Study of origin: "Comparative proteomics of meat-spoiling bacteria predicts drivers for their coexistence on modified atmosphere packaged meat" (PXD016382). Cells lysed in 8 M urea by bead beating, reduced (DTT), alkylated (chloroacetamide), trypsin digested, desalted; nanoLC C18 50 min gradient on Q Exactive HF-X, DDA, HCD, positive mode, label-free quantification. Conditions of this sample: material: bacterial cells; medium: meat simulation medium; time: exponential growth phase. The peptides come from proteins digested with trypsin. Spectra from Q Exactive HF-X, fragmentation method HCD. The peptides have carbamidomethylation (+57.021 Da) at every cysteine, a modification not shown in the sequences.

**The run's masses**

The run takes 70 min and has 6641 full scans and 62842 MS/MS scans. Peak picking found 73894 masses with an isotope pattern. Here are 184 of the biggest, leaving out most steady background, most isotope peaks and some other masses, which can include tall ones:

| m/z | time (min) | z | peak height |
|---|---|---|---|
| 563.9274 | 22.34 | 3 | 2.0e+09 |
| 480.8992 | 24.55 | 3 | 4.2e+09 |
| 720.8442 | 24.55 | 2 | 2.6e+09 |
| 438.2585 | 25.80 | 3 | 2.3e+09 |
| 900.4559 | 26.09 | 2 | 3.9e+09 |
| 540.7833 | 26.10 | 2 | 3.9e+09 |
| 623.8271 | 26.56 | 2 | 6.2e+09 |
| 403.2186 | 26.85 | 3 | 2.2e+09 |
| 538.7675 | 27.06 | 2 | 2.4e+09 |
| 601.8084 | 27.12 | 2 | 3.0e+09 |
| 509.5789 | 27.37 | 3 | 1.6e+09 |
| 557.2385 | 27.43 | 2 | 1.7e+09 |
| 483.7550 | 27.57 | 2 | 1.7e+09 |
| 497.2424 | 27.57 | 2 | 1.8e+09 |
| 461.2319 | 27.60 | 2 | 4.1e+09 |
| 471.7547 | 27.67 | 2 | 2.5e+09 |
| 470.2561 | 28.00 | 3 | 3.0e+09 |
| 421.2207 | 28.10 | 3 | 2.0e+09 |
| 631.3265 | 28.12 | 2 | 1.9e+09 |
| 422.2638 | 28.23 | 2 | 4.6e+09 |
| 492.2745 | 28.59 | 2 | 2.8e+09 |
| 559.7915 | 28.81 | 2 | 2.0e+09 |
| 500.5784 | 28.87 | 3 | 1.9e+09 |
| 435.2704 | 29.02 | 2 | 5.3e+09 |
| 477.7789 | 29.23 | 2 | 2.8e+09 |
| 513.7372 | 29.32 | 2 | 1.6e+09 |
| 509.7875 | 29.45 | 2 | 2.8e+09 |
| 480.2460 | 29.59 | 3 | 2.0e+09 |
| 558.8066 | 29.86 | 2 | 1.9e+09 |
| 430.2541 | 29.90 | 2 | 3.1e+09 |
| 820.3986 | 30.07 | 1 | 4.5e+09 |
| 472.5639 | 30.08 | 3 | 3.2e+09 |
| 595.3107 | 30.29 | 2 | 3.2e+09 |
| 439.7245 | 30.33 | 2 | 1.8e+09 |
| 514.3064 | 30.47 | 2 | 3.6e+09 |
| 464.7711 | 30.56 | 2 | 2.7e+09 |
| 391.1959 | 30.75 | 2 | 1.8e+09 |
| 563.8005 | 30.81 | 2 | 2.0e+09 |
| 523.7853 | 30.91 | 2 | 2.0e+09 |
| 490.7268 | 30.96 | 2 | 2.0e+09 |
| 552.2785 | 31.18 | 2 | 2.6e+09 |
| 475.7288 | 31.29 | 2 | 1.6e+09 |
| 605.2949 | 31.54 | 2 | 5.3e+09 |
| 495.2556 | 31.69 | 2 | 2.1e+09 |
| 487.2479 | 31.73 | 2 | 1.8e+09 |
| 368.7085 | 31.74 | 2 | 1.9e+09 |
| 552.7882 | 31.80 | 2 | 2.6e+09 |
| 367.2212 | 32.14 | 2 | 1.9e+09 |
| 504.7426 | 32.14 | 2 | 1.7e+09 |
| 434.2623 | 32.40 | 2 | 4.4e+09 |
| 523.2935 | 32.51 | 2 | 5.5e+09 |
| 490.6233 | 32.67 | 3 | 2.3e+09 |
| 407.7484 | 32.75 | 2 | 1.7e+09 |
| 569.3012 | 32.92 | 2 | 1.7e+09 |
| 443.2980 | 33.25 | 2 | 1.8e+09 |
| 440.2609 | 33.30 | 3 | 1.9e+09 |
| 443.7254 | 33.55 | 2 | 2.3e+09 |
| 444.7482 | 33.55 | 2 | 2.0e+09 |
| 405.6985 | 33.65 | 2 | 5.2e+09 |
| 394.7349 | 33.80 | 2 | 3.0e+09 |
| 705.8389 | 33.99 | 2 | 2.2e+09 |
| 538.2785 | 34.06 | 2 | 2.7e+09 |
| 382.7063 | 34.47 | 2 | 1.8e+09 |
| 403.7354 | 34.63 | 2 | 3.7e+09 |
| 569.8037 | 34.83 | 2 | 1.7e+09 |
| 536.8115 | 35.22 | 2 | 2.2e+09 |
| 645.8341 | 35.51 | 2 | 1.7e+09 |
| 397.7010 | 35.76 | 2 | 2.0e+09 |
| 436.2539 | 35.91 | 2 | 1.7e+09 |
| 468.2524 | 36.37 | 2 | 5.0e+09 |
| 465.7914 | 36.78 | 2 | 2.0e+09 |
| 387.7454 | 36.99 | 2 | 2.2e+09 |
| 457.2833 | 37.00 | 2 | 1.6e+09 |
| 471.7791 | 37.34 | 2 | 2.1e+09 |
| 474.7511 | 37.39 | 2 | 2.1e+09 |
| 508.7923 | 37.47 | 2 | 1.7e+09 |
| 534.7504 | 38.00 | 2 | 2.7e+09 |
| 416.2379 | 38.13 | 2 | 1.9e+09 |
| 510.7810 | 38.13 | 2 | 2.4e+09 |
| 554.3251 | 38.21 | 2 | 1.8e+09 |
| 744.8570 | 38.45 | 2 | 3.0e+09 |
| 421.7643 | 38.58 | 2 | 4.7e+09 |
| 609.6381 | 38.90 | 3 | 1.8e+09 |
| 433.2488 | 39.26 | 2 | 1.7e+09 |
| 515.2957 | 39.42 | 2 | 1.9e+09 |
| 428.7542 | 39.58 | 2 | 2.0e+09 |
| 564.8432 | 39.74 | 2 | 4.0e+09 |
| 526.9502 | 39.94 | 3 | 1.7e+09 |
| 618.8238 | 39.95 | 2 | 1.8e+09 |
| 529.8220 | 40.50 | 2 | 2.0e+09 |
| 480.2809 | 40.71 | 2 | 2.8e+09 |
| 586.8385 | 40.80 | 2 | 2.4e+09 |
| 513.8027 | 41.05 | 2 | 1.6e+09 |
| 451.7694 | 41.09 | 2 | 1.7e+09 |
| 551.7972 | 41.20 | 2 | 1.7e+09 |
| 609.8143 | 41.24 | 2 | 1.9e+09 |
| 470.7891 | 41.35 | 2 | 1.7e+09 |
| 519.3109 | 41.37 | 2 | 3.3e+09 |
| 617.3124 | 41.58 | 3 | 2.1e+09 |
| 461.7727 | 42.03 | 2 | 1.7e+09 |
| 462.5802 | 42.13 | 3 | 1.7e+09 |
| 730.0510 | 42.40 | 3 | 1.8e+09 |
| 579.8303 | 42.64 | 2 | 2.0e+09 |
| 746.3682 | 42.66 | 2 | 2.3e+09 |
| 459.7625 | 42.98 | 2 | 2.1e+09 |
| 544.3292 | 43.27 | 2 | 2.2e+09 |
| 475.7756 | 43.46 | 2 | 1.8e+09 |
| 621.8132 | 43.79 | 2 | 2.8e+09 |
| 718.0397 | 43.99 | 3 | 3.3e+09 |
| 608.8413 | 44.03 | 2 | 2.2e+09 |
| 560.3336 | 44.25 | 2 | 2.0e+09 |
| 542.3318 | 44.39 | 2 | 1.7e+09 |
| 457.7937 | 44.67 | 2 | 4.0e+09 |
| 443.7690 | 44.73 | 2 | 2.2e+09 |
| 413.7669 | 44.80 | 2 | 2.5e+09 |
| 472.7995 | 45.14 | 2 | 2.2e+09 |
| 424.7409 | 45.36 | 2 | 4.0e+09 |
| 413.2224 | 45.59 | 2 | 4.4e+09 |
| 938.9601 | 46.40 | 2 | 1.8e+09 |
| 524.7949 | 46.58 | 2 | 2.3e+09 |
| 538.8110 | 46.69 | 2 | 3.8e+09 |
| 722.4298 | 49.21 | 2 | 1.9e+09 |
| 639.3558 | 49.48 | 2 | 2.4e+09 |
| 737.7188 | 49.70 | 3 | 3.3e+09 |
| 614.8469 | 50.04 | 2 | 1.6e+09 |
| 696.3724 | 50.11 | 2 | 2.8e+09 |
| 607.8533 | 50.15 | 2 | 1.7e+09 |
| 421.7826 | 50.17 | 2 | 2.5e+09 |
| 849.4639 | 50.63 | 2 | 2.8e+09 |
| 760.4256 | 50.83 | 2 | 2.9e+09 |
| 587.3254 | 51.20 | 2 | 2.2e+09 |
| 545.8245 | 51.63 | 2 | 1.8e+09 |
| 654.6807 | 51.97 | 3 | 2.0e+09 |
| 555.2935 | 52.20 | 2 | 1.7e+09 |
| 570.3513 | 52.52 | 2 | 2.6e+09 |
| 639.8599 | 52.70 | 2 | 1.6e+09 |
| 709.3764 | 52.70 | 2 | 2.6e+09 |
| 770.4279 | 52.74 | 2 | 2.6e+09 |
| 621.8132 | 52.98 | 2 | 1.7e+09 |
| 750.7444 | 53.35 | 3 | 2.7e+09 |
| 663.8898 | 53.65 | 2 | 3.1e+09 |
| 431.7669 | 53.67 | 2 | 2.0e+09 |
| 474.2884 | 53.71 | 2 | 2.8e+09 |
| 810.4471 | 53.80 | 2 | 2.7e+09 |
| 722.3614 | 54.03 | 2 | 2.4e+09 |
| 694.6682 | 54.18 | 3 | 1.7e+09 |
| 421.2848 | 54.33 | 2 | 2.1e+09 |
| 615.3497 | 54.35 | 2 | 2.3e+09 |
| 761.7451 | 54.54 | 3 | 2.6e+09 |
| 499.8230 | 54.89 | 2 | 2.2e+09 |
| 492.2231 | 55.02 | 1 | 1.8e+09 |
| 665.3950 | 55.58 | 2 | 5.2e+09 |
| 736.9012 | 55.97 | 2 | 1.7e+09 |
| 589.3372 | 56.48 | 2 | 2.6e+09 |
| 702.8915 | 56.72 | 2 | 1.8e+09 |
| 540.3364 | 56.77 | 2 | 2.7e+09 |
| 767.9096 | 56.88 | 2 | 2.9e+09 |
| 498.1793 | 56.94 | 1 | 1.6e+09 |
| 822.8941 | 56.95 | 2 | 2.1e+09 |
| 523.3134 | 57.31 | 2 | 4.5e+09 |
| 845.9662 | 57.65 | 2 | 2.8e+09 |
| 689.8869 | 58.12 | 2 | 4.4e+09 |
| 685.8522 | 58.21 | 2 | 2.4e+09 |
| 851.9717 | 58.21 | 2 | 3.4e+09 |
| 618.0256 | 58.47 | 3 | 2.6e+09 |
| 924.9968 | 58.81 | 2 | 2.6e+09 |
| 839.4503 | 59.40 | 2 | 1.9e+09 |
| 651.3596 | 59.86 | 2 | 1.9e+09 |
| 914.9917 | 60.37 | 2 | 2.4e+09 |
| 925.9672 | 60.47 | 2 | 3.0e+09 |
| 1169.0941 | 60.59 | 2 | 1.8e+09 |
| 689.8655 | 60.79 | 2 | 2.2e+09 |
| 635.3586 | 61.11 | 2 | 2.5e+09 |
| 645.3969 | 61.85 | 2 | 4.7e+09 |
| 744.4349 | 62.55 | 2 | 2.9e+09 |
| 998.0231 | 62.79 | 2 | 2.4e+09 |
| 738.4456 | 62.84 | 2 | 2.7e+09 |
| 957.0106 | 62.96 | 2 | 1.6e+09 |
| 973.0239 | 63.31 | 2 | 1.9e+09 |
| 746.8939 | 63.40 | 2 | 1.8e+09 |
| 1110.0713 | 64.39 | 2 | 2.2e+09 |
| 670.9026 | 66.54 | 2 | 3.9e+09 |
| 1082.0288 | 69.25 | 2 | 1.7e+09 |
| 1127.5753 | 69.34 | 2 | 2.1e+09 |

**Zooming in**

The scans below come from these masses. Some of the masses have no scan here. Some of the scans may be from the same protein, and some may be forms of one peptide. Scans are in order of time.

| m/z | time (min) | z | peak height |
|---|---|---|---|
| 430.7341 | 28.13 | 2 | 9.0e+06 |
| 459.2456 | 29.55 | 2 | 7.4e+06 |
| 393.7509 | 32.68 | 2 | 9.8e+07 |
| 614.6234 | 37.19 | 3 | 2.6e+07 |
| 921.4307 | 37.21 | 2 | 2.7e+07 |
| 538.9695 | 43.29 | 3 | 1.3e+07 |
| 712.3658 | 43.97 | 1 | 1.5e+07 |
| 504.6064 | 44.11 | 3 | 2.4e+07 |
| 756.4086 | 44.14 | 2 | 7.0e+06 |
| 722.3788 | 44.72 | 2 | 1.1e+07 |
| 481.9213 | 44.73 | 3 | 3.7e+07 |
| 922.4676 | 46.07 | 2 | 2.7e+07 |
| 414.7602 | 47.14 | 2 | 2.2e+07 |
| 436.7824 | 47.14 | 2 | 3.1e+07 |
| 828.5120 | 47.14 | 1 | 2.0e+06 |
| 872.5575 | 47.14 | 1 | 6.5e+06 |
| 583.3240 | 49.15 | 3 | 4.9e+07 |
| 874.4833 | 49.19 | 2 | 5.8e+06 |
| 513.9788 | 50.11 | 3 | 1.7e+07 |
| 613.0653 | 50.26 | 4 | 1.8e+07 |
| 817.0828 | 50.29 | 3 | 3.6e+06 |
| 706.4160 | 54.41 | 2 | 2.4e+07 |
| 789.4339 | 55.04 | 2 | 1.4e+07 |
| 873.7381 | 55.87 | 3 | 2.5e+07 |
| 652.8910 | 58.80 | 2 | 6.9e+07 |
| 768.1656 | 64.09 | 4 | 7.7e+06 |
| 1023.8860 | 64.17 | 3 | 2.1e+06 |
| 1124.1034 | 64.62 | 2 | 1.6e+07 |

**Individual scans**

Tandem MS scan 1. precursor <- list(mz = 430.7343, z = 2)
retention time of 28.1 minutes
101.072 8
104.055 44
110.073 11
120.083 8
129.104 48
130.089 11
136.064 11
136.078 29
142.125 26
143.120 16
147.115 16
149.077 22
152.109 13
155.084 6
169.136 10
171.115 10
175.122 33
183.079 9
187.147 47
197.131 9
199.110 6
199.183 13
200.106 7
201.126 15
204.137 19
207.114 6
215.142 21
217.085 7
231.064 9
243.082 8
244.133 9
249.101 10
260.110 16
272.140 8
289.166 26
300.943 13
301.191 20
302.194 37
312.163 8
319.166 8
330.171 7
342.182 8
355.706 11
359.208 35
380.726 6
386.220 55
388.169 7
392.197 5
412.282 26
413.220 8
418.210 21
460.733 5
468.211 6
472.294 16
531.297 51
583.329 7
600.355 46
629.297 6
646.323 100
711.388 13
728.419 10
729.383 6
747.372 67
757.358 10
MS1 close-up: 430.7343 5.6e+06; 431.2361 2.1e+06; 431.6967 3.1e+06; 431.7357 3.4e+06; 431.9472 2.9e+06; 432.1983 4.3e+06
Peak identities:
mz,ion
175.122,y1
187.147,a2
197.131,b2-H2O
215.142,b2
272.140,y2-NH3
289.166,y2
312.163,b3-H2O
330.171,b3
418.210,y3
531.297,y4
629.297,y5-NH3
646.323,y5
747.372,y6
Top candidate: LTDIENR (99%)
Protein: DNA polymerase I (polA, A0AAW9K2K1)
Probably mixed in: MQQIPSR/2 at m/z 430.23, with b2 260.110, y3 359.208, b3 388.169, y4 472.294, y5 600.355, y6 728.419

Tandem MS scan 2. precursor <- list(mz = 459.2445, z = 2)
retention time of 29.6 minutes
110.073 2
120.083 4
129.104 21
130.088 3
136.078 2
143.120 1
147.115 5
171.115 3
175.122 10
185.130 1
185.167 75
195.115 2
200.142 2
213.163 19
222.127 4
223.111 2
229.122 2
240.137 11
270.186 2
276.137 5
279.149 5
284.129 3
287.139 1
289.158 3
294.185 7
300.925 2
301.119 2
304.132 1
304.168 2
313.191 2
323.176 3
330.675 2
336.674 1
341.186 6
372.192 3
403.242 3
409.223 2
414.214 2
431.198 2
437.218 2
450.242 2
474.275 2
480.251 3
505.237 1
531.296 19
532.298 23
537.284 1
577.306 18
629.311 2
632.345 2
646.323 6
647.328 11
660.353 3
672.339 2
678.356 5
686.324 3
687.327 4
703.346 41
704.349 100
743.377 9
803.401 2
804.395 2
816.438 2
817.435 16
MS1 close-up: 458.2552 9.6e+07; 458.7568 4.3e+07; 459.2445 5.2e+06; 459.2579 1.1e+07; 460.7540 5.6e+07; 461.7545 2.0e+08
Peak identities:
mz,ion
120.083,F immonium
129.104,y1-H2O
130.088,y1-NH3
147.115,y1
222.127,b2-H2O
223.111,b2-NH3
240.137,b2
289.158,y5++
294.185,y2
313.191,a3
323.176,b3-H2O
330.675,y6-H2O++
341.186,b3
450.242,precursor-H2O++
480.251,y4
577.306,y5
678.356,y6
Top candidate: [-17.0265]-QKTPGEFK (99%)
Protein: DNA polymerase I (polA, A0AAW9K2K1)

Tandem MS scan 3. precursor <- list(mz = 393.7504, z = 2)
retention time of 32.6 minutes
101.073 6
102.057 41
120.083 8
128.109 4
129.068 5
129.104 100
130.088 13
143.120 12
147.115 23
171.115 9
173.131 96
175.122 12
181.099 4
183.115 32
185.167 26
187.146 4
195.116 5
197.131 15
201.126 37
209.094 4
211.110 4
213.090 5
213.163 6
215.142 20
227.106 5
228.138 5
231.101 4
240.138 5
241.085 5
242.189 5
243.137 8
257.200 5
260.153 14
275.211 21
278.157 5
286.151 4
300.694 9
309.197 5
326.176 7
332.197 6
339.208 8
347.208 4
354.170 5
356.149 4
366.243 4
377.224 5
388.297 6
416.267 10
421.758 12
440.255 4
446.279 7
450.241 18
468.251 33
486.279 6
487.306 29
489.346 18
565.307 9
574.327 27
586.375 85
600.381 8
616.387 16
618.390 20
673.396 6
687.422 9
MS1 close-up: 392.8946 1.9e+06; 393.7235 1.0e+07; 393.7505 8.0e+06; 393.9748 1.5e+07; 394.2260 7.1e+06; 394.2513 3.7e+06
Peak identities:
mz,ion
101.073,Q immonium
173.131,a2
175.122,y1
183.115,b2-H2O
201.126,b2
416.267,y3
487.306,y4
586.375,y5
Top candidate: TVVALQR (95%)
Protein: DNA polymerase I (polA, A0AAW9K2K1)

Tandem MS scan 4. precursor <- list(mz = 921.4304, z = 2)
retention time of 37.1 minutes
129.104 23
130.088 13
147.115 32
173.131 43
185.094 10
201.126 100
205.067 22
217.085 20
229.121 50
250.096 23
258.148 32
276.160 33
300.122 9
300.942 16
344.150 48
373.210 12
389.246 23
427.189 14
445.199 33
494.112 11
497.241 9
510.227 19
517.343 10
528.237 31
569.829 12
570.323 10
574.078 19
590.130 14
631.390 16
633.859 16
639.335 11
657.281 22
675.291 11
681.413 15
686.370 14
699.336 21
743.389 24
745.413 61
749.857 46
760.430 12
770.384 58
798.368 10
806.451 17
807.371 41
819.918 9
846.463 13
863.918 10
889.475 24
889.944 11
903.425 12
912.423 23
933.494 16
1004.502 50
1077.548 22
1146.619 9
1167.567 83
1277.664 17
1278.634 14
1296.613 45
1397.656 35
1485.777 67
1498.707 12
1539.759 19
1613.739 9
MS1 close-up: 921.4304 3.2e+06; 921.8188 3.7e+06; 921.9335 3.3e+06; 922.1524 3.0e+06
Peak identities:
mz,ion
129.104,y1-H2O
130.088,y1-NH3
147.115,y1
201.126,a2
217.085,internal-DT
229.121,b2
258.148,y2-H2O
276.160,y2
344.150,b3
389.246,y3
427.189,b4-H2O
445.199,b4
517.343,y4
528.237,b5-H2O
631.390,y5
657.281,b6-H2O
675.291,b6
699.336,y11++
749.857,y12++
760.430,y6
798.368,y13-H2O++
807.371,y13++
863.918,y14++
889.475,y7
912.423,precursor-H2O++
1004.502,y8
1167.567,y9
1296.613,y10
1397.656,y11
1498.707,y12
1613.739,y13
Top candidate: DLDTTEYDEENKIEK (99%)
Protein: DNA polymerase I (polA, A0AAW9K2K1)

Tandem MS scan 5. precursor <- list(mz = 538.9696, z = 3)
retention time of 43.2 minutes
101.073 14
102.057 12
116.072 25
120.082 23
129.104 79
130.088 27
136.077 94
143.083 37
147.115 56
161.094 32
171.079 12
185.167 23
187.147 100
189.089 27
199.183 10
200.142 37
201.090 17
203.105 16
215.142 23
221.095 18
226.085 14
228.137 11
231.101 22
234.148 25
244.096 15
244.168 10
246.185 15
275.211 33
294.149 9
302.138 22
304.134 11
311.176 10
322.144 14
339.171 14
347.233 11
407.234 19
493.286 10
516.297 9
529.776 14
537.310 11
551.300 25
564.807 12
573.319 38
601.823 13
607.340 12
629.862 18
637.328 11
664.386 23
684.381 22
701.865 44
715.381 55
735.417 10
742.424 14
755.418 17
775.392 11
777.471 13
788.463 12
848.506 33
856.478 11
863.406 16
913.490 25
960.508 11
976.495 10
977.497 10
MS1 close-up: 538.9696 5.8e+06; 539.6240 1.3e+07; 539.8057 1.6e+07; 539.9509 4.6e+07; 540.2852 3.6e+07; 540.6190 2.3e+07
Peak identities:
mz,ion
101.073,Q immonium
102.057,a1
129.104,y1-H2O
130.088,y1-NH3
147.115,y1
226.085,b2-H2O
234.148,y2
244.096,b2
339.171,b3-H2O
347.233,y3
516.297,y9++
564.807,y10-NH3++
573.319,y10++
629.862,y11++
788.463,y7
Top candidate: ENLINDKEQALLSK (99%)
Protein: DNA polymerase I (polA, A0AAW9K2K1)

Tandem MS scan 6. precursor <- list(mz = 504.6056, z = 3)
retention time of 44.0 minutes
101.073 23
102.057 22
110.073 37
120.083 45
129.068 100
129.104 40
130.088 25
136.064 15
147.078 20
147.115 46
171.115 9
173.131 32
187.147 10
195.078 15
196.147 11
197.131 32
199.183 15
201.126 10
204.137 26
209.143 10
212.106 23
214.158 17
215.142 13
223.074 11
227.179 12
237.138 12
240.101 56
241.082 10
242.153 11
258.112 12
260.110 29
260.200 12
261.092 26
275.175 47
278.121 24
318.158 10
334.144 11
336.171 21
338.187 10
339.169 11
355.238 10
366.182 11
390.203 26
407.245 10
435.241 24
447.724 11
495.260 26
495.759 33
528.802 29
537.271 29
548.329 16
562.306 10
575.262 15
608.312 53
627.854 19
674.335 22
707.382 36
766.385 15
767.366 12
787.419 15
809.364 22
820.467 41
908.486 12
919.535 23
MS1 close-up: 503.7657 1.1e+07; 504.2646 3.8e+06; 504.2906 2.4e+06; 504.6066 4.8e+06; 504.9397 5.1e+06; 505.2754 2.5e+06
Peak identities:
mz,ion
101.073,Q immonium
102.057,a1
110.073,H immonium
120.083,F immonium
129.068,internal-AG
129.104,y1-H2O
130.088,y1-NH3
147.115,y1
171.115,internal-VA
204.137,y2
209.143,internal-HV-CO
237.138,internal-HV
240.101,b2-H2O
241.082,b2-NH3
258.112,b2
275.175,y3
318.158,internal-PTH-H2O
334.144,internal-AFD
336.171,internal-PTH
338.187,internal-THV
390.203,y4
435.241,internal-PTHV
528.802,y10++
537.271,y5
548.329,internal-PTHVL
575.262,b5-H2O
608.312,y6
627.854,y12++
674.335,b6-H2O
707.382,y7
787.419,b7-H2O
820.467,y8
919.535,y9
Top candidate: EQPTHVLVAFDAGK (99%)
Protein: DNA polymerase I (polA, A0AAW9K2K1)

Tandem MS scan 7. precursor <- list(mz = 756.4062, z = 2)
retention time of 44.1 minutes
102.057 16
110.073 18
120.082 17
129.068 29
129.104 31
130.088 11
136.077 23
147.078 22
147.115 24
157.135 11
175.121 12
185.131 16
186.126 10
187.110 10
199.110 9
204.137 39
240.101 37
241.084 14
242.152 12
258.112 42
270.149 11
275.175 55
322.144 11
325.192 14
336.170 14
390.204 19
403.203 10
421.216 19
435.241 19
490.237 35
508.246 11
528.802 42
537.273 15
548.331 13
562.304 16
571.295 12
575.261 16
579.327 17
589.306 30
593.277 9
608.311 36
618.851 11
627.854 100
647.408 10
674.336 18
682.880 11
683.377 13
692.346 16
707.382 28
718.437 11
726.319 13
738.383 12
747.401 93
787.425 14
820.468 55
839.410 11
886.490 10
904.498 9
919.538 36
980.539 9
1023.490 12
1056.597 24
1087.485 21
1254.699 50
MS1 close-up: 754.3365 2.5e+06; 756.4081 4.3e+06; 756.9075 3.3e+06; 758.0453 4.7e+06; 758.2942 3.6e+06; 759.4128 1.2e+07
The same neutral mass as scan 6, in a different charge state and at about the same time. Shared peaks include that scan's y4, y5, y6, y7, y8, y9, y10++ and y12++.
Peak identities:
mz,ion
102.057,a1
110.073,H immonium
120.082,F immonium
129.068,internal-AG
129.104,y1-H2O
130.088,y1-NH3
147.115,y1
186.126,y2-H2O
187.110,y2-NH3
199.110,internal-PT
204.137,y2
240.101,b2-H2O
241.084,b2-NH3
258.112,b2
275.175,y3
336.170,internal-PTH
390.204,y4
435.241,internal-PTHV
528.802,y10++
537.273,y5
575.261,b5-H2O
579.327,y11++
593.277,b5
608.311,y6
618.851,y12-H2O++
627.854,y12++
674.336,b6-H2O
682.880,y13-H2O++
683.377,y13-NH3++
692.346,b6
707.382,y7
747.401,precursor-H2O++
787.425,b7-H2O
820.468,y8
886.490,b8-H2O
904.498,b8
919.538,y9
1056.597,y10
1254.699,y12
Top candidate: EQPTHVLVAFDAGK (99%)
Protein: DNA polymerase I (polA, A0AAW9K2K1)

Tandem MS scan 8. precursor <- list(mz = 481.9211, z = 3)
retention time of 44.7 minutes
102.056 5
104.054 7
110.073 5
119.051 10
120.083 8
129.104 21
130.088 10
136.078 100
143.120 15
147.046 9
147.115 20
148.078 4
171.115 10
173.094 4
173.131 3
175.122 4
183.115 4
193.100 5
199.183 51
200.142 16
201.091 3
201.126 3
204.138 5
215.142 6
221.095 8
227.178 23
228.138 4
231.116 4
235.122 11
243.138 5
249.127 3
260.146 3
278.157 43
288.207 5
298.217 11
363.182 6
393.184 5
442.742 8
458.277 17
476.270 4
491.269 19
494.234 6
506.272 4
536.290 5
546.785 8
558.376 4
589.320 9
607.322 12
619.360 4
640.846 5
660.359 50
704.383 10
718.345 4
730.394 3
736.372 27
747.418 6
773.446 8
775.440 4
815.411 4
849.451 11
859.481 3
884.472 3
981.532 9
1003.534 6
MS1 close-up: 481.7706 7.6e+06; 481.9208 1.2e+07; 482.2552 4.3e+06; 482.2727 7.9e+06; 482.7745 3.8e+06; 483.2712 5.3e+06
Peak identities:
mz,ion
102.056,E immonium
104.054,M immonium
110.073,H immonium
129.104,y1-H2O
130.088,y1-NH3
136.078,Y immonium
147.115,y1
193.100,a2
221.095,b2
260.146,y2-H2O
278.157,y2
363.182,internal-PHQ
393.184,y3
442.742,y7++
476.270,internal-PHQI
491.269,y8++
506.272,y4
546.785,y9-H2O++
619.360,y5
640.846,y11++
704.383,internal-PHQIID
730.394,y6-NH3
747.418,y6
884.472,y7
981.532,y8
Top candidate: YGIEPHQIIDMK (99%)
Protein: DNA polymerase I (polA, A0AAW9K2K1)

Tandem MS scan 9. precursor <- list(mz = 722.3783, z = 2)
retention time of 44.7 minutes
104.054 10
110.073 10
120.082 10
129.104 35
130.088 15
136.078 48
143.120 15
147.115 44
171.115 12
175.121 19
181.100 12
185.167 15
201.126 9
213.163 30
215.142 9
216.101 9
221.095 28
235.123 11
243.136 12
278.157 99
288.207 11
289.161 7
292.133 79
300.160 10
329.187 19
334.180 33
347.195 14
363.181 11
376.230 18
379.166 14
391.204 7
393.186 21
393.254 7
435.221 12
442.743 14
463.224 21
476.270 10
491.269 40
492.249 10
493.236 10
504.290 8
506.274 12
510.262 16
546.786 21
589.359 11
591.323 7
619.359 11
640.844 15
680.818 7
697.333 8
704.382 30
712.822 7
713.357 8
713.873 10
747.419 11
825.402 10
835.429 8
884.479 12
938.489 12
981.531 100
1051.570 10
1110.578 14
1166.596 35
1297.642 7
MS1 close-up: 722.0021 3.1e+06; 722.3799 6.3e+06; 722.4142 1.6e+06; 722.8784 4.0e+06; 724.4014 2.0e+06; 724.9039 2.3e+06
Same neutral mass as scan 8, at another charge and at about the same time. The peaks in common include that scan's y4, y5, y6, y7, y7++, y8, y8++ and y11++.
Peak identities:
mz,ion
104.054,M immonium
110.073,H immonium
129.104,y1-H2O
130.088,y1-NH3
136.078,Y immonium
143.120,internal-GI-CO
147.115,y1
171.115,internal-GI
215.142,internal-IE-CO
221.095,b2
235.123,internal-PH
243.136,internal-IE
278.157,y2
300.160,internal-GIE
334.180,b3
363.181,internal-PHQ
393.186,y3
442.743,y7++
463.224,b4
476.270,internal-PHQI
491.269,y8++
506.274,y4
546.786,y9-H2O++
619.359,y5
640.844,y11++
697.333,b6
704.382,internal-PHQIID
713.873,precursor-NH3++
747.419,y6
825.402,b7
884.479,y7
938.489,b8
981.531,y8
1051.570,b9
1110.578,y9
1166.596,b10
1297.642,b11
Top candidate: YGIEPHQIIDMK (99%)
Protein: DNA polymerase I (polA, A0AAW9K2K1)

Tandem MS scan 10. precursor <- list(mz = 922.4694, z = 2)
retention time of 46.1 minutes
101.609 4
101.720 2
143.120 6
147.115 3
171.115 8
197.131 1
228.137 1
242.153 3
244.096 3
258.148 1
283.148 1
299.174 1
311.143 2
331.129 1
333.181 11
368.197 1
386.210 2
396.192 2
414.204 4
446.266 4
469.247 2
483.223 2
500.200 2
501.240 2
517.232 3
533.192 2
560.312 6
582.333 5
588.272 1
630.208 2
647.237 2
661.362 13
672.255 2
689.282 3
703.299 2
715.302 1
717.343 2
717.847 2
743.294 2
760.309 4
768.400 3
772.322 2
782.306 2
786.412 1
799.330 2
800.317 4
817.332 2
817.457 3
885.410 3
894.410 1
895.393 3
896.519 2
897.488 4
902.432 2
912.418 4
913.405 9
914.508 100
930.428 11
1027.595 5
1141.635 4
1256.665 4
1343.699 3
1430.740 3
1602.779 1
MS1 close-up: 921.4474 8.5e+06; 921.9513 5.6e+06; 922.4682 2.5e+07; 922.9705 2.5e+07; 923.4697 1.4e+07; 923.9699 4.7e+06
Peak identities:
mz,ion
143.120,a2
147.115,y1
171.115,b2
228.137,internal-NI
242.153,b3
244.096,internal-AGD
258.148,y2-H2O
299.174,b4
331.129,internal-AGDS
333.181,y3
386.210,a5
396.192,b5-H2O
414.204,b5
446.266,y4
469.247,internal-PGVTN
483.223,b6-H2O
501.240,b6
560.312,y5
582.333,internal-PGVTNI
588.272,b7
661.362,y6
703.299,b8
799.330,b9-H2O
800.317,b9-NH3
817.457,y8
897.488,y9-NH3
902.432,a10
912.418,b10-H2O
913.405,b10-NH3
914.508,y9
930.428,b10
1027.595,y10
1141.635,y11
1256.665,y12
1343.699,y13
1430.740,y14
1602.779,y16
Top candidate: GLAGDSSDNIPGVTNIGEK (99%)
Protein: DNA polymerase I (polA, A0AAW9K2K1)

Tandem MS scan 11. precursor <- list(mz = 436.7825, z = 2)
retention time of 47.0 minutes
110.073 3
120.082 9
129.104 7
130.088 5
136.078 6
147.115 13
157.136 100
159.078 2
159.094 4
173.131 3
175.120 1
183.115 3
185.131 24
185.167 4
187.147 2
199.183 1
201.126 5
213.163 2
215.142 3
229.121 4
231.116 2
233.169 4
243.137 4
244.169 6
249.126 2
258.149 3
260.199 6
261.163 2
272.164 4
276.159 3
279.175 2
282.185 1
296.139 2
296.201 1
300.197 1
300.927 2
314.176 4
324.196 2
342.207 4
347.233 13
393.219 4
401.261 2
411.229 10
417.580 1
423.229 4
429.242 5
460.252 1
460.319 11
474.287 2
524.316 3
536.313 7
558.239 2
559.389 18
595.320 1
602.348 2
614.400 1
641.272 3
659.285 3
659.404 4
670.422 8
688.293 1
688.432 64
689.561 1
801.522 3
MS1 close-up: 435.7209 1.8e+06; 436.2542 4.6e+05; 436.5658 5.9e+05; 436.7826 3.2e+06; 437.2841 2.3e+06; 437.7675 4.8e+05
Peak identities:
mz,ion
129.104,y1-H2O
130.088,y1-NH3
147.115,y1
157.136,a2
173.131,internal-LS-CO
183.115,internal-LS-H2O
185.131,b2
185.167,internal-VL-CO
201.126,internal-LS
213.163,internal-VL
215.142,internal-IE-CO
229.121,internal-EV
243.137,internal-IE
260.199,y2
282.185,internal-VLS-H2O
300.197,internal-VLS
314.176,b3
324.196,internal-IEV-H2O
342.207,internal-IEV
347.233,y3
401.261,y7++
429.242,internal-EVLS
460.319,y4
559.389,y5
670.422,y6-H2O
688.432,y6
801.522,y7
Top candidate: AIEVLSIK (99%)
Protein: DNA polymerase I (polA, A0AAW9K2K1)
Probably mixed in: ASHFDTILFEK/3 at m/z 436.57, with b2 159.078, y2 276.159, b3 296.139, y3 423.229, y4 536.313, b5 558.239, b6 659.285

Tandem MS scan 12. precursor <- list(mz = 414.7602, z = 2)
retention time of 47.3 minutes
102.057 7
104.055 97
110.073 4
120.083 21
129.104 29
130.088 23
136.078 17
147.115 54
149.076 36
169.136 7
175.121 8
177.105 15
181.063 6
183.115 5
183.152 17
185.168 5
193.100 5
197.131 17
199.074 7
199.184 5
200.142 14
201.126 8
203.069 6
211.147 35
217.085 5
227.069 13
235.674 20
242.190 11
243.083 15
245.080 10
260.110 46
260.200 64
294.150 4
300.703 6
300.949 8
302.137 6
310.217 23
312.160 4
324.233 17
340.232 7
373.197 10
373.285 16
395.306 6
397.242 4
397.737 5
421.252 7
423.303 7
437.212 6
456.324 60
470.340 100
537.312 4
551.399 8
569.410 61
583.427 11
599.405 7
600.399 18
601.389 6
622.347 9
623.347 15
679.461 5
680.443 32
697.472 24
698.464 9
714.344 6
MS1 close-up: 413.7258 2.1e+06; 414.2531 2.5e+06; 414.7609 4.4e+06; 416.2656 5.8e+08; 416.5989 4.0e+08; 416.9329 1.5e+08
Peak identities:
mz,ion
104.055,M immonium
129.104,y1-H2O
130.088,y1-NH3
147.115,y1
169.136,internal-PV-CO
183.152,internal-LP-CO
197.131,internal-PV
211.147,internal-LP
242.190,y2-H2O
243.083,b2-NH3
260.110,b2
260.200,y2
310.217,internal-LPV
373.197,b3
423.303,internal-LPVI
456.324,y4
569.410,y5
680.443,y6-NH3
697.472,y6
Top candidate: MQLPVIK (99%)
Protein: DNA polymerase I (polA, A0AAW9K2K1)

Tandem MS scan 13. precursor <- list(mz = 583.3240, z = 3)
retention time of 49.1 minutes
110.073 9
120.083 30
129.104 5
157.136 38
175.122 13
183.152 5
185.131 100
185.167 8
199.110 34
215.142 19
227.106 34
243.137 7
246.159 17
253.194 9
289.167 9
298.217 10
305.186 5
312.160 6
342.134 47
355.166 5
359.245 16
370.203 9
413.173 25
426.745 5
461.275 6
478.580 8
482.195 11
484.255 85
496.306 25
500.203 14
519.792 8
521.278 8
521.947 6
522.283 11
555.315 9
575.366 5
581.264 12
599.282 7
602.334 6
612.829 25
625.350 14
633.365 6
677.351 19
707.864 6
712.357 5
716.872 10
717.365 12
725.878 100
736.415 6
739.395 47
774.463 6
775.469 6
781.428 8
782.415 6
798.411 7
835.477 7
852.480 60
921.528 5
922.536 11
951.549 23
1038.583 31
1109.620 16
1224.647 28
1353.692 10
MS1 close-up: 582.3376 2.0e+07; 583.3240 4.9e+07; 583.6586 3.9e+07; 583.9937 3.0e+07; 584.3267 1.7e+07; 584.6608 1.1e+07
Peak identities:
mz,ion
110.073,H immonium
157.136,a2
175.122,y1
185.131,b2
199.110,internal-PE-CO
227.106,internal-PE
246.159,y2
298.217,b3
342.134,internal-PED
359.245,y3
370.203,y6++
413.173,internal-PEDA
426.745,y7++
484.255,y13+++
496.306,y4
500.203,internal-PEDAS
519.792,y9++
521.947,y14+++
555.315,y10++
612.829,y11++
625.350,y5
677.351,y12++
716.872,y13-H2O++
717.365,y13-NH3++
725.878,y13++
739.395,y6
782.415,y14++
852.480,y7
951.549,y8
1038.583,y9
1109.620,y10
1224.647,y11
1353.692,y12
Top candidate: LAIPEDASVLNEHLAR (99%)
Protein: DNA polymerase I (polA, A0AAW9K2K1)

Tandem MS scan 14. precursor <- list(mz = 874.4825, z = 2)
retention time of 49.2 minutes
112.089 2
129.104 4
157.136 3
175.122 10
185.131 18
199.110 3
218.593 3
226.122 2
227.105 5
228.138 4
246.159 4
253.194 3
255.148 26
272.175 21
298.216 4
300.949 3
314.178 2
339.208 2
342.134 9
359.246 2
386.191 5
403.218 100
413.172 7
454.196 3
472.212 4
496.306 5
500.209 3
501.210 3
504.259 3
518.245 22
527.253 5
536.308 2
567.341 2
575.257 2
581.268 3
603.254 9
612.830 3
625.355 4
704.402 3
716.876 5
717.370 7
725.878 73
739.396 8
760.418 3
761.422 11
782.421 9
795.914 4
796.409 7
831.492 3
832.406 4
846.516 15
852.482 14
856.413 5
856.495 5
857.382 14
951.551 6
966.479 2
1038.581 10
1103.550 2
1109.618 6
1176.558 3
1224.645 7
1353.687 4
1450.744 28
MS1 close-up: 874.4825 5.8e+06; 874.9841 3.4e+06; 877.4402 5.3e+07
The same neutral mass as scan 13, in a different charge state and at about the same time. Recurring here: scan 13's y8, y9, y10, y11, y11++, y12, y13++ and y14++.
Peak identities:
mz,ion
112.089,R-NH3 immonium
157.136,a2
175.122,y1
185.131,b2
246.159,y2
298.216,b3
342.134,internal-PED
359.246,y3
413.172,internal-PEDA
496.306,y4
500.209,internal-PEDAS
612.830,y11++
625.355,y5
716.876,y13-H2O++
717.370,y13-NH3++
725.878,y13++
739.396,y6
782.421,y14++
852.482,y7
951.551,y8
1038.581,y9
1109.618,y10
1224.645,y11
1353.687,y12
1450.744,y13
Top candidate: LAIPEDASVLNEHLAR (99%)
Protein: DNA polymerase I (polA, A0AAW9K2K1)

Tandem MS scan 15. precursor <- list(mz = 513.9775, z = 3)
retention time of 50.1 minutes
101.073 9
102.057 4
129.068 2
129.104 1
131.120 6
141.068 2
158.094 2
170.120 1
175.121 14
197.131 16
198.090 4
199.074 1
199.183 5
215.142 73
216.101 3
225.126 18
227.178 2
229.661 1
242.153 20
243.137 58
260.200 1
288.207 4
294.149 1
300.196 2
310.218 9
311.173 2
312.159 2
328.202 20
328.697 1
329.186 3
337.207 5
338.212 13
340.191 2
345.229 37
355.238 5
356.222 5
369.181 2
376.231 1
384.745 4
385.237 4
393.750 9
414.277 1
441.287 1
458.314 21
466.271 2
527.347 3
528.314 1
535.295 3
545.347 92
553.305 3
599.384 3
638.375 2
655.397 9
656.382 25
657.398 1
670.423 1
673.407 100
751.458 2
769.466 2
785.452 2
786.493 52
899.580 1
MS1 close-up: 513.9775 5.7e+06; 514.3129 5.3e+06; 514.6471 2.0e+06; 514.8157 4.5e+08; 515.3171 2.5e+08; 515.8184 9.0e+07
Peak identities:
mz,ion
102.057,E immonium
129.104,y1-H2O
260.200,y2
300.196,y5++
414.277,b4
599.384,y5
670.423,y6
785.452,y7
Top candidate: KLATIEVDAPLEIK (90%)
Protein: DNA polymerase I (polA, A0AAW9K2K1)

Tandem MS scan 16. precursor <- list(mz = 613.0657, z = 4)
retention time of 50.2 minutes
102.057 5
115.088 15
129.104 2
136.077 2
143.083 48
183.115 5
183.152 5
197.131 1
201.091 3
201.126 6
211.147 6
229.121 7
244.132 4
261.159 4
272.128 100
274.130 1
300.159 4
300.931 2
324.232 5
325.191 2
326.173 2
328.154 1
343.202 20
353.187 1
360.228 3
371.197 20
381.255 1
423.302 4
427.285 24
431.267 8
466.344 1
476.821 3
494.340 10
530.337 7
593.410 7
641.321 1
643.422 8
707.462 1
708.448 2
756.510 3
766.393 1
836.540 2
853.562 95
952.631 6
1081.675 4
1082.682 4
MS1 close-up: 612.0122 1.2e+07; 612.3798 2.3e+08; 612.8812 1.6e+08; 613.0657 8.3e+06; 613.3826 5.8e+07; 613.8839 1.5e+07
Peak identities:
mz,ion
136.077,Y immonium
641.321,y11++
766.393,b7-H2O
Top candidate: LLHEFGSVEGVYENIDGMKPSK (60%)
Protein: DNA polymerase I (polA, A0AAW9K2K1), if the peptide is right

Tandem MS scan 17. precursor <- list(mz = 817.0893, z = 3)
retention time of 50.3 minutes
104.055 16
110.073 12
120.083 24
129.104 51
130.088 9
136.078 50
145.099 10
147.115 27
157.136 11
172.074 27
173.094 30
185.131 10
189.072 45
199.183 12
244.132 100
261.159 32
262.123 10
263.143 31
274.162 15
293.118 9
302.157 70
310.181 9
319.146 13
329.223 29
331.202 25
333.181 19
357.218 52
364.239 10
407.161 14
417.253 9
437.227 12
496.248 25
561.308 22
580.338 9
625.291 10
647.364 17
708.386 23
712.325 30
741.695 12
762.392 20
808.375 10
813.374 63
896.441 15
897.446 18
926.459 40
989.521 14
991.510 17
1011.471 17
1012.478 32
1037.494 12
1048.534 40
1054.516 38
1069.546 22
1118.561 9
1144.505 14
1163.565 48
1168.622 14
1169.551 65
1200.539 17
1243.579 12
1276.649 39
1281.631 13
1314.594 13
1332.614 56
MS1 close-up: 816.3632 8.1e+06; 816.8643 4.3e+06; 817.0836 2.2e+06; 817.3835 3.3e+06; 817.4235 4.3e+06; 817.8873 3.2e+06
Peak identities:
mz,ion
104.055,M immonium
110.073,H immonium
120.083,F immonium
129.104,y1-H2O
130.088,y1-NH3
136.078,Y immonium
147.115,y1
199.183,a2
331.202,y3
364.239,b3
647.364,y6
741.695,y20+++
762.392,y7
896.441,y17-H2O++
989.521,y9
1069.546,b10
1118.561,y10
1168.622,b11
1281.631,y11
Top candidate: LLHEFGSVEGVYENIDGMKPSK (90%)
Protein: DNA polymerase I (polA, A0AAW9K2K1)
Probably mixed in: MGIYDQLTSEYGEK/2 at m/z 817.38, with b2 189.072, b3 302.157, y3 333.181, y4 496.248, y5 625.291, y6 712.325, y7 813.374, y8 926.459, y9 1054.516, y10 1169.551, y11 1332.614

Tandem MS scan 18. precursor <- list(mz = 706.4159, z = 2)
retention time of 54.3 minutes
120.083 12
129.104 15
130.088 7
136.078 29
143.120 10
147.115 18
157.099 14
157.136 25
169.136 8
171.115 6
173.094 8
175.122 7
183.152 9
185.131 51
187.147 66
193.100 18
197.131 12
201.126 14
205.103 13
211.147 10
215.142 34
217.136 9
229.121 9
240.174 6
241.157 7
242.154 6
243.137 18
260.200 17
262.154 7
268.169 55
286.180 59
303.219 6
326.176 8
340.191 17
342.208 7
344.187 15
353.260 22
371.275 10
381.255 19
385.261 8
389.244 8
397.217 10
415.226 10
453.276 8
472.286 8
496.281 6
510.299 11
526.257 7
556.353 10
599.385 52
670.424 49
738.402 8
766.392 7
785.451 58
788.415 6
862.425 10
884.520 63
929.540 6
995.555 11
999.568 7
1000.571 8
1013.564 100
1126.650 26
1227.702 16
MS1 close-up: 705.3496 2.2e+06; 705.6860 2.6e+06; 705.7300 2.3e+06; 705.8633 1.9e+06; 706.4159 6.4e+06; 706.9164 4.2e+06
Compared with scan 15, this peptide measures about 128.09 Da lighter. Shared peaks include that scan's y2, y5, y6 and y7. Moved by the same mass: scan 15's b4 to 286.180 (b3 here).
Peak identities:
mz,ion
129.104,y1-H2O
130.088,y1-NH3
147.115,y1
157.136,a2
173.094,internal-AT
183.152,internal-PL-CO
185.131,b2
187.147,internal-TI-CO
197.131,internal-TI-H2O
201.126,internal-EV-CO
211.147,internal-PL
215.142,internal-TI
229.121,internal-EV
243.137,internal-IE
260.200,y2
268.169,b3-H2O
286.180,b3
326.176,internal-TIE-H2O
340.191,internal-PLE
342.208,internal-IEV
344.187,internal-TIE
381.255,b4-H2O
389.244,y3
415.226,internal-ATIE
453.276,internal-PLEI
510.299,b5-H2O
599.385,y5
670.424,y6
785.451,y7
884.520,y8
995.555,y9-H2O
1013.564,y9
1126.650,y10
1227.702,y11
Top candidate: LATIEVDAPLEIK (99%)
Protein: DNA polymerase I (polA, A0AAW9K2K1)

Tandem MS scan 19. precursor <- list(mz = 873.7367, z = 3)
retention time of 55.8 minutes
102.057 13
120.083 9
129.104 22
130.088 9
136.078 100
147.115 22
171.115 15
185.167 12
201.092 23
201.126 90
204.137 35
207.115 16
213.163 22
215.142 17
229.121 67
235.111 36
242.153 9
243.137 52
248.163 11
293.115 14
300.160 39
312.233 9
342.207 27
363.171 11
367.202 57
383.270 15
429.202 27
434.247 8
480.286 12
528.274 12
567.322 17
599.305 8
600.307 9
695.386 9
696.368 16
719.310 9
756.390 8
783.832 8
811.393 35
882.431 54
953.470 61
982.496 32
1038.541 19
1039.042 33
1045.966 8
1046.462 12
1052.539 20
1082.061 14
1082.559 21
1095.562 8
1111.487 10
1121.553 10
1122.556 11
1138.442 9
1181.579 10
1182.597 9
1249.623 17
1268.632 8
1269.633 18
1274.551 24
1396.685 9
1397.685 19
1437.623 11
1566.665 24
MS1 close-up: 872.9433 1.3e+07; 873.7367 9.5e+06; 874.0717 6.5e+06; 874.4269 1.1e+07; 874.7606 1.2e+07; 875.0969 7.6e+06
Peak identities:
mz,ion
102.057,E immonium
129.104,y1-H2O
130.088,y1-NH3
136.078,Y immonium
147.115,y1
171.115,internal-VA
201.092,internal-AE
201.126,a2
204.137,y2
229.121,b2
242.153,internal-VAA
293.115,internal-YE
300.160,b3
367.202,y3
429.202,b4
480.286,y4
528.274,b5
567.322,y5
599.305,b6
600.307,b6 iso1
696.368,y6
719.310,b12++
783.832,b13++
811.393,y7
882.431,y8
953.470,y9
1045.966,y18++
1046.462,y18++ iso1
1052.539,y10
1111.487,b10
1181.579,y11
1274.551,b11
1437.623,b12
1566.665,b13
Top candidate: DLAEVAMEHDYYEVAADESIYGK isolated at M+1 (99%)
Protein: DNA polymerase I (polA, A0AAW9K2K1)

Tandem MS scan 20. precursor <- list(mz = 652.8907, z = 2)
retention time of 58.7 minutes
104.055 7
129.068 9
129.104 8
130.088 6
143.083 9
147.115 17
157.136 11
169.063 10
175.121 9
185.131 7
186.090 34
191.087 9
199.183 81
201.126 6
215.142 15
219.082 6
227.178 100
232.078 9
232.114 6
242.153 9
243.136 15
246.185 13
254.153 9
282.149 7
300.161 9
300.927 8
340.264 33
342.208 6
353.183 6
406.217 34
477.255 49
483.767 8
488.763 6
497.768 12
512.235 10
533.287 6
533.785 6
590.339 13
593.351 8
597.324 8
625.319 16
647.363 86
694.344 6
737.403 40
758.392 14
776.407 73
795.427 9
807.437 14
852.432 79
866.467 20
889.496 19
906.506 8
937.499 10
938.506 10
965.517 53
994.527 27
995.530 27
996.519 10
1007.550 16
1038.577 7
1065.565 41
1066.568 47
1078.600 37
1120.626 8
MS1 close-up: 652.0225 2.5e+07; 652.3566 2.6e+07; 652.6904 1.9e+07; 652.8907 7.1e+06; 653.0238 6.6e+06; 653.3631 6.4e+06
Peak identities:
mz,ion
175.121,y1
199.183,a2
227.178,b2
340.264,b3
342.208,internal-LID
593.351,y5
737.403,y7
852.432,y8
965.517,y9
1078.600,y10
Top candidate: LLLIDGSSIAFR (99%)
Protein: DNA polymerase I (polA, A0AAW9K2K1)

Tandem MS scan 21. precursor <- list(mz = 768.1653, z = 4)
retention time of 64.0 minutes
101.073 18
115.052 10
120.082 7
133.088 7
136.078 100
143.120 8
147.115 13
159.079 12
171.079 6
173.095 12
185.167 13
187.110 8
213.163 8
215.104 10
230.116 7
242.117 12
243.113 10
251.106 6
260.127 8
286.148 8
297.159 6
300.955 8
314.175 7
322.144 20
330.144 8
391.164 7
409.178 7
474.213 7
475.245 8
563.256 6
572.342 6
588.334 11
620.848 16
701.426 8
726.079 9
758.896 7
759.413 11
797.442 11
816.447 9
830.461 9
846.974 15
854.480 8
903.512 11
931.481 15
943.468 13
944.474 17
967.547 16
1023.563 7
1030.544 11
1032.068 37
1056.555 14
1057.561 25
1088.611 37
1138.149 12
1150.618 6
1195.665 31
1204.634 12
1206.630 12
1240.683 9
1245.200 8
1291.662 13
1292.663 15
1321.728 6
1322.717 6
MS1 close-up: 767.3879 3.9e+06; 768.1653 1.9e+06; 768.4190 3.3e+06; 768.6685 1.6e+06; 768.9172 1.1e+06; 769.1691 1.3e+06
Peak identities:
mz,ion
101.073,Q immonium
136.078,Y immonium
159.079,b2
173.095,internal-TA
185.167,internal-VL-CO
187.110,internal-VD-CO
213.163,internal-VL
215.104,internal-VD
242.117,internal-STA-H2O
251.106,internal-YS
260.127,internal-STA
297.159,internal-PQA
314.175,internal-VDV
322.144,b3
391.164,b4-H2O
409.178,b4
475.245,y3
563.256,b6-H2O
588.334,y4
620.848,y10++
701.426,y5
726.079,y18+++
758.896,b14-NH3++
797.442,y20+++
816.447,y6
830.461,y21+++
846.974,y14++
903.512,y15++
931.481,y7
967.547,y16++
1023.563,y17-NH3++
1030.544,y8
1032.068,y17++
1088.611,y18++
1138.149,y19++
1195.665,y20++
1240.683,y10
1245.200,y21++
1322.717,y23-NH3++
Top candidate: TGYSTAVDVLEQLRPQAPIVDDILHYR (99%)
Protein: DNA polymerase I (polA, A0AAW9K2K1)

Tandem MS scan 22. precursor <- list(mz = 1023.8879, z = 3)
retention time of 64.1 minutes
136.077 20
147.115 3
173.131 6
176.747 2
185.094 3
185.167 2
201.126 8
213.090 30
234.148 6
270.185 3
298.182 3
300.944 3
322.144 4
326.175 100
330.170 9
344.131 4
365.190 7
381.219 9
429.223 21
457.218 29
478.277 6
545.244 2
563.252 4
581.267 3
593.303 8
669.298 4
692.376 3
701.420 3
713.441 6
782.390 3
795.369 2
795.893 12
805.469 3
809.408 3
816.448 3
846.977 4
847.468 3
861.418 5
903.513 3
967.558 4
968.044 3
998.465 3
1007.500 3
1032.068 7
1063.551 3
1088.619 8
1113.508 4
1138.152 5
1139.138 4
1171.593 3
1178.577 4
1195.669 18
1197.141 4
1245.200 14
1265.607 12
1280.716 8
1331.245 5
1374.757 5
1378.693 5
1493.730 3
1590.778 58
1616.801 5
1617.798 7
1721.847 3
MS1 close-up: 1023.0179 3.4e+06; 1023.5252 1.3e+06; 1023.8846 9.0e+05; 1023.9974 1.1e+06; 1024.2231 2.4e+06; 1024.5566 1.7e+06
Same neutral mass as scan 21, in a different charge state and at about the same time. Shared peaks include that scan's y14++, y15++, y16++, y17++, y18++, y19++, y20++ and y21++.
Peak identities:
mz,ion
136.077,Y immonium
322.144,b3
563.252,b6-H2O
581.267,b6
701.420,y5
795.369,b8
816.448,y6
846.977,y14++
903.513,y15++
967.558,y16++
1032.068,y17++
1088.619,y18++
1138.152,y19++
1195.669,y20++
1245.200,y21++
1280.716,y22++
1331.245,y23++
1374.757,y24++
Top candidate: TGYSTAVDVLEQLRPQAPIVDDILHYR (90%)
Protein: DNA polymerase I (polA, A0AAW9K2K1)

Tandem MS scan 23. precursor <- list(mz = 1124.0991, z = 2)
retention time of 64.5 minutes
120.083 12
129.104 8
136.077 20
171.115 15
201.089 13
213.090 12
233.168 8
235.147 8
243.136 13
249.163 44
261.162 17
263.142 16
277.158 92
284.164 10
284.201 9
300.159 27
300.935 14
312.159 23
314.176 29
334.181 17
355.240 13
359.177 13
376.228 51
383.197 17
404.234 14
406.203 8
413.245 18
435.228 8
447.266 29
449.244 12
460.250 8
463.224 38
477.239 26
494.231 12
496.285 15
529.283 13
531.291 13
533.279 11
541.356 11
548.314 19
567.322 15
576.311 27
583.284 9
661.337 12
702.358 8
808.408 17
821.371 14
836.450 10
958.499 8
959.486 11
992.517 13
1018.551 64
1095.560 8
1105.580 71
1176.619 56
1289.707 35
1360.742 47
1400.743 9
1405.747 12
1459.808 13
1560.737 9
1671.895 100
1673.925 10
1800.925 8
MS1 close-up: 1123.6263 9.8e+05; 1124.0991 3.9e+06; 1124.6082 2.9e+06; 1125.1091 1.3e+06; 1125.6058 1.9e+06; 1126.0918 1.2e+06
Peak identities:
mz,ion
120.083,F immonium
129.104,y1-H2O
136.077,Y immonium
171.115,internal-VA
201.089,internal-AE
213.090,internal-PD
233.168,internal-IF-CO
235.147,internal-YV-CO
249.163,a2
261.162,internal-IF
263.142,internal-YV
277.158,b2
284.201,internal-VAL
300.159,internal-VAE
312.159,internal-PDV
334.181,internal-YVA
355.240,internal-VALA
376.228,b3
383.197,internal-PDVA
404.234,y3
447.266,b4
463.224,internal-YVAE
496.285,internal-PDVAL
533.279,y4
548.314,a5
567.322,internal-PDVALA
576.311,b5
661.337,y5
808.408,y6
836.450,y15++
958.499,b9
1018.551,y8
1105.580,y9
1176.619,y10
1289.707,y11
1360.742,y12
1459.808,y13
1671.895,y15
1800.925,y16
Top candidate: IYVAEPDVALASPIFQEWAK (99%)
Protein: DNA polymerase I (polA, A0AAW9K2K1)

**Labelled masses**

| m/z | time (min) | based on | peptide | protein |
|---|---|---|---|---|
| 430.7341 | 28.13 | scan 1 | LTDIENR | polA |
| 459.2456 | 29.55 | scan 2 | [-17.0265]-QKTPGEFK | polA |
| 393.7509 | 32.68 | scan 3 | TVVALQR | polA |
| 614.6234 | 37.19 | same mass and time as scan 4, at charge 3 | DLDTTEYDEENKIEK | polA |
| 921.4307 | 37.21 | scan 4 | DLDTTEYDEENKIEK | polA |
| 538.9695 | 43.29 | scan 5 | ENLINDKEQALLSK | polA |
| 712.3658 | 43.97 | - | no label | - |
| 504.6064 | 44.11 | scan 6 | EQPTHVLVAFDAGK | polA |
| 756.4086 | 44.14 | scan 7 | EQPTHVLVAFDAGK | polA |
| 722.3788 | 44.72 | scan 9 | YGIEPHQIIDMK | polA |
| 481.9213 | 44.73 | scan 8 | YGIEPHQIIDMK | polA |
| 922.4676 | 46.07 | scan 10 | GLAGDSSDNIPGVTNIGEK | polA |
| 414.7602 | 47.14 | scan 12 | MQLPVIK | polA |
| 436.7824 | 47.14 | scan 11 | AIEVLSIK | polA |
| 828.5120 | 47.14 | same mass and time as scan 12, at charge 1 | MQLPVIK | polA |
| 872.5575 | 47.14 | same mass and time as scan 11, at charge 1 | AIEVLSIK | polA |
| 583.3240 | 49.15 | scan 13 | LAIPEDASVLNEHLAR | polA |
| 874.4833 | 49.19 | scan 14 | LAIPEDASVLNEHLAR | polA |
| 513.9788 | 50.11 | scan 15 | KLATIEVDAPLEIK | polA |
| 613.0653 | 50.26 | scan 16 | LLHEFGSVEGVYENIDGMKPSK (uncertain) | polA, if the peptide is right |
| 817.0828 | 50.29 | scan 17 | LLHEFGSVEGVYENIDGMKPSK | polA |
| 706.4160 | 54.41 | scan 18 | LATIEVDAPLEIK | polA |
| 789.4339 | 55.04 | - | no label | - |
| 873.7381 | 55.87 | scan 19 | DLAEVAMEHDYYEVAADESIYGK isolated at M+1 | polA |
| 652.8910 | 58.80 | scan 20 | LLLIDGSSIAFR | polA |
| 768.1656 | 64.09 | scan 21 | TGYSTAVDVLEQLRPQAPIVDDILHYR | polA |
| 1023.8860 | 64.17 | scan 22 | TGYSTAVDVLEQLRPQAPIVDDILHYR | polA |
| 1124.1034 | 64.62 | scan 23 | IYVAEPDVALASPIFQEWAK | polA |

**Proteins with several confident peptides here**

- Scans 1, 2, 3, 4, 5, 6, 7, 8, 9, 10, 11, 12, 13, 14, 15, 17, 18, 19, 20, 21, 22 and 23: 18 peptides of DNA polymerase I (polA, A0AAW9K2K1). These scans cover residues 7-18, 55-68, 84-91, 175-205, 210-231, 234-261, 290-304, 351-370, 384-390, 417-439, 443-458, 462-469, 520-526, 551-557 and 561-587 of its 886 residues. Scan 16 may belong here too.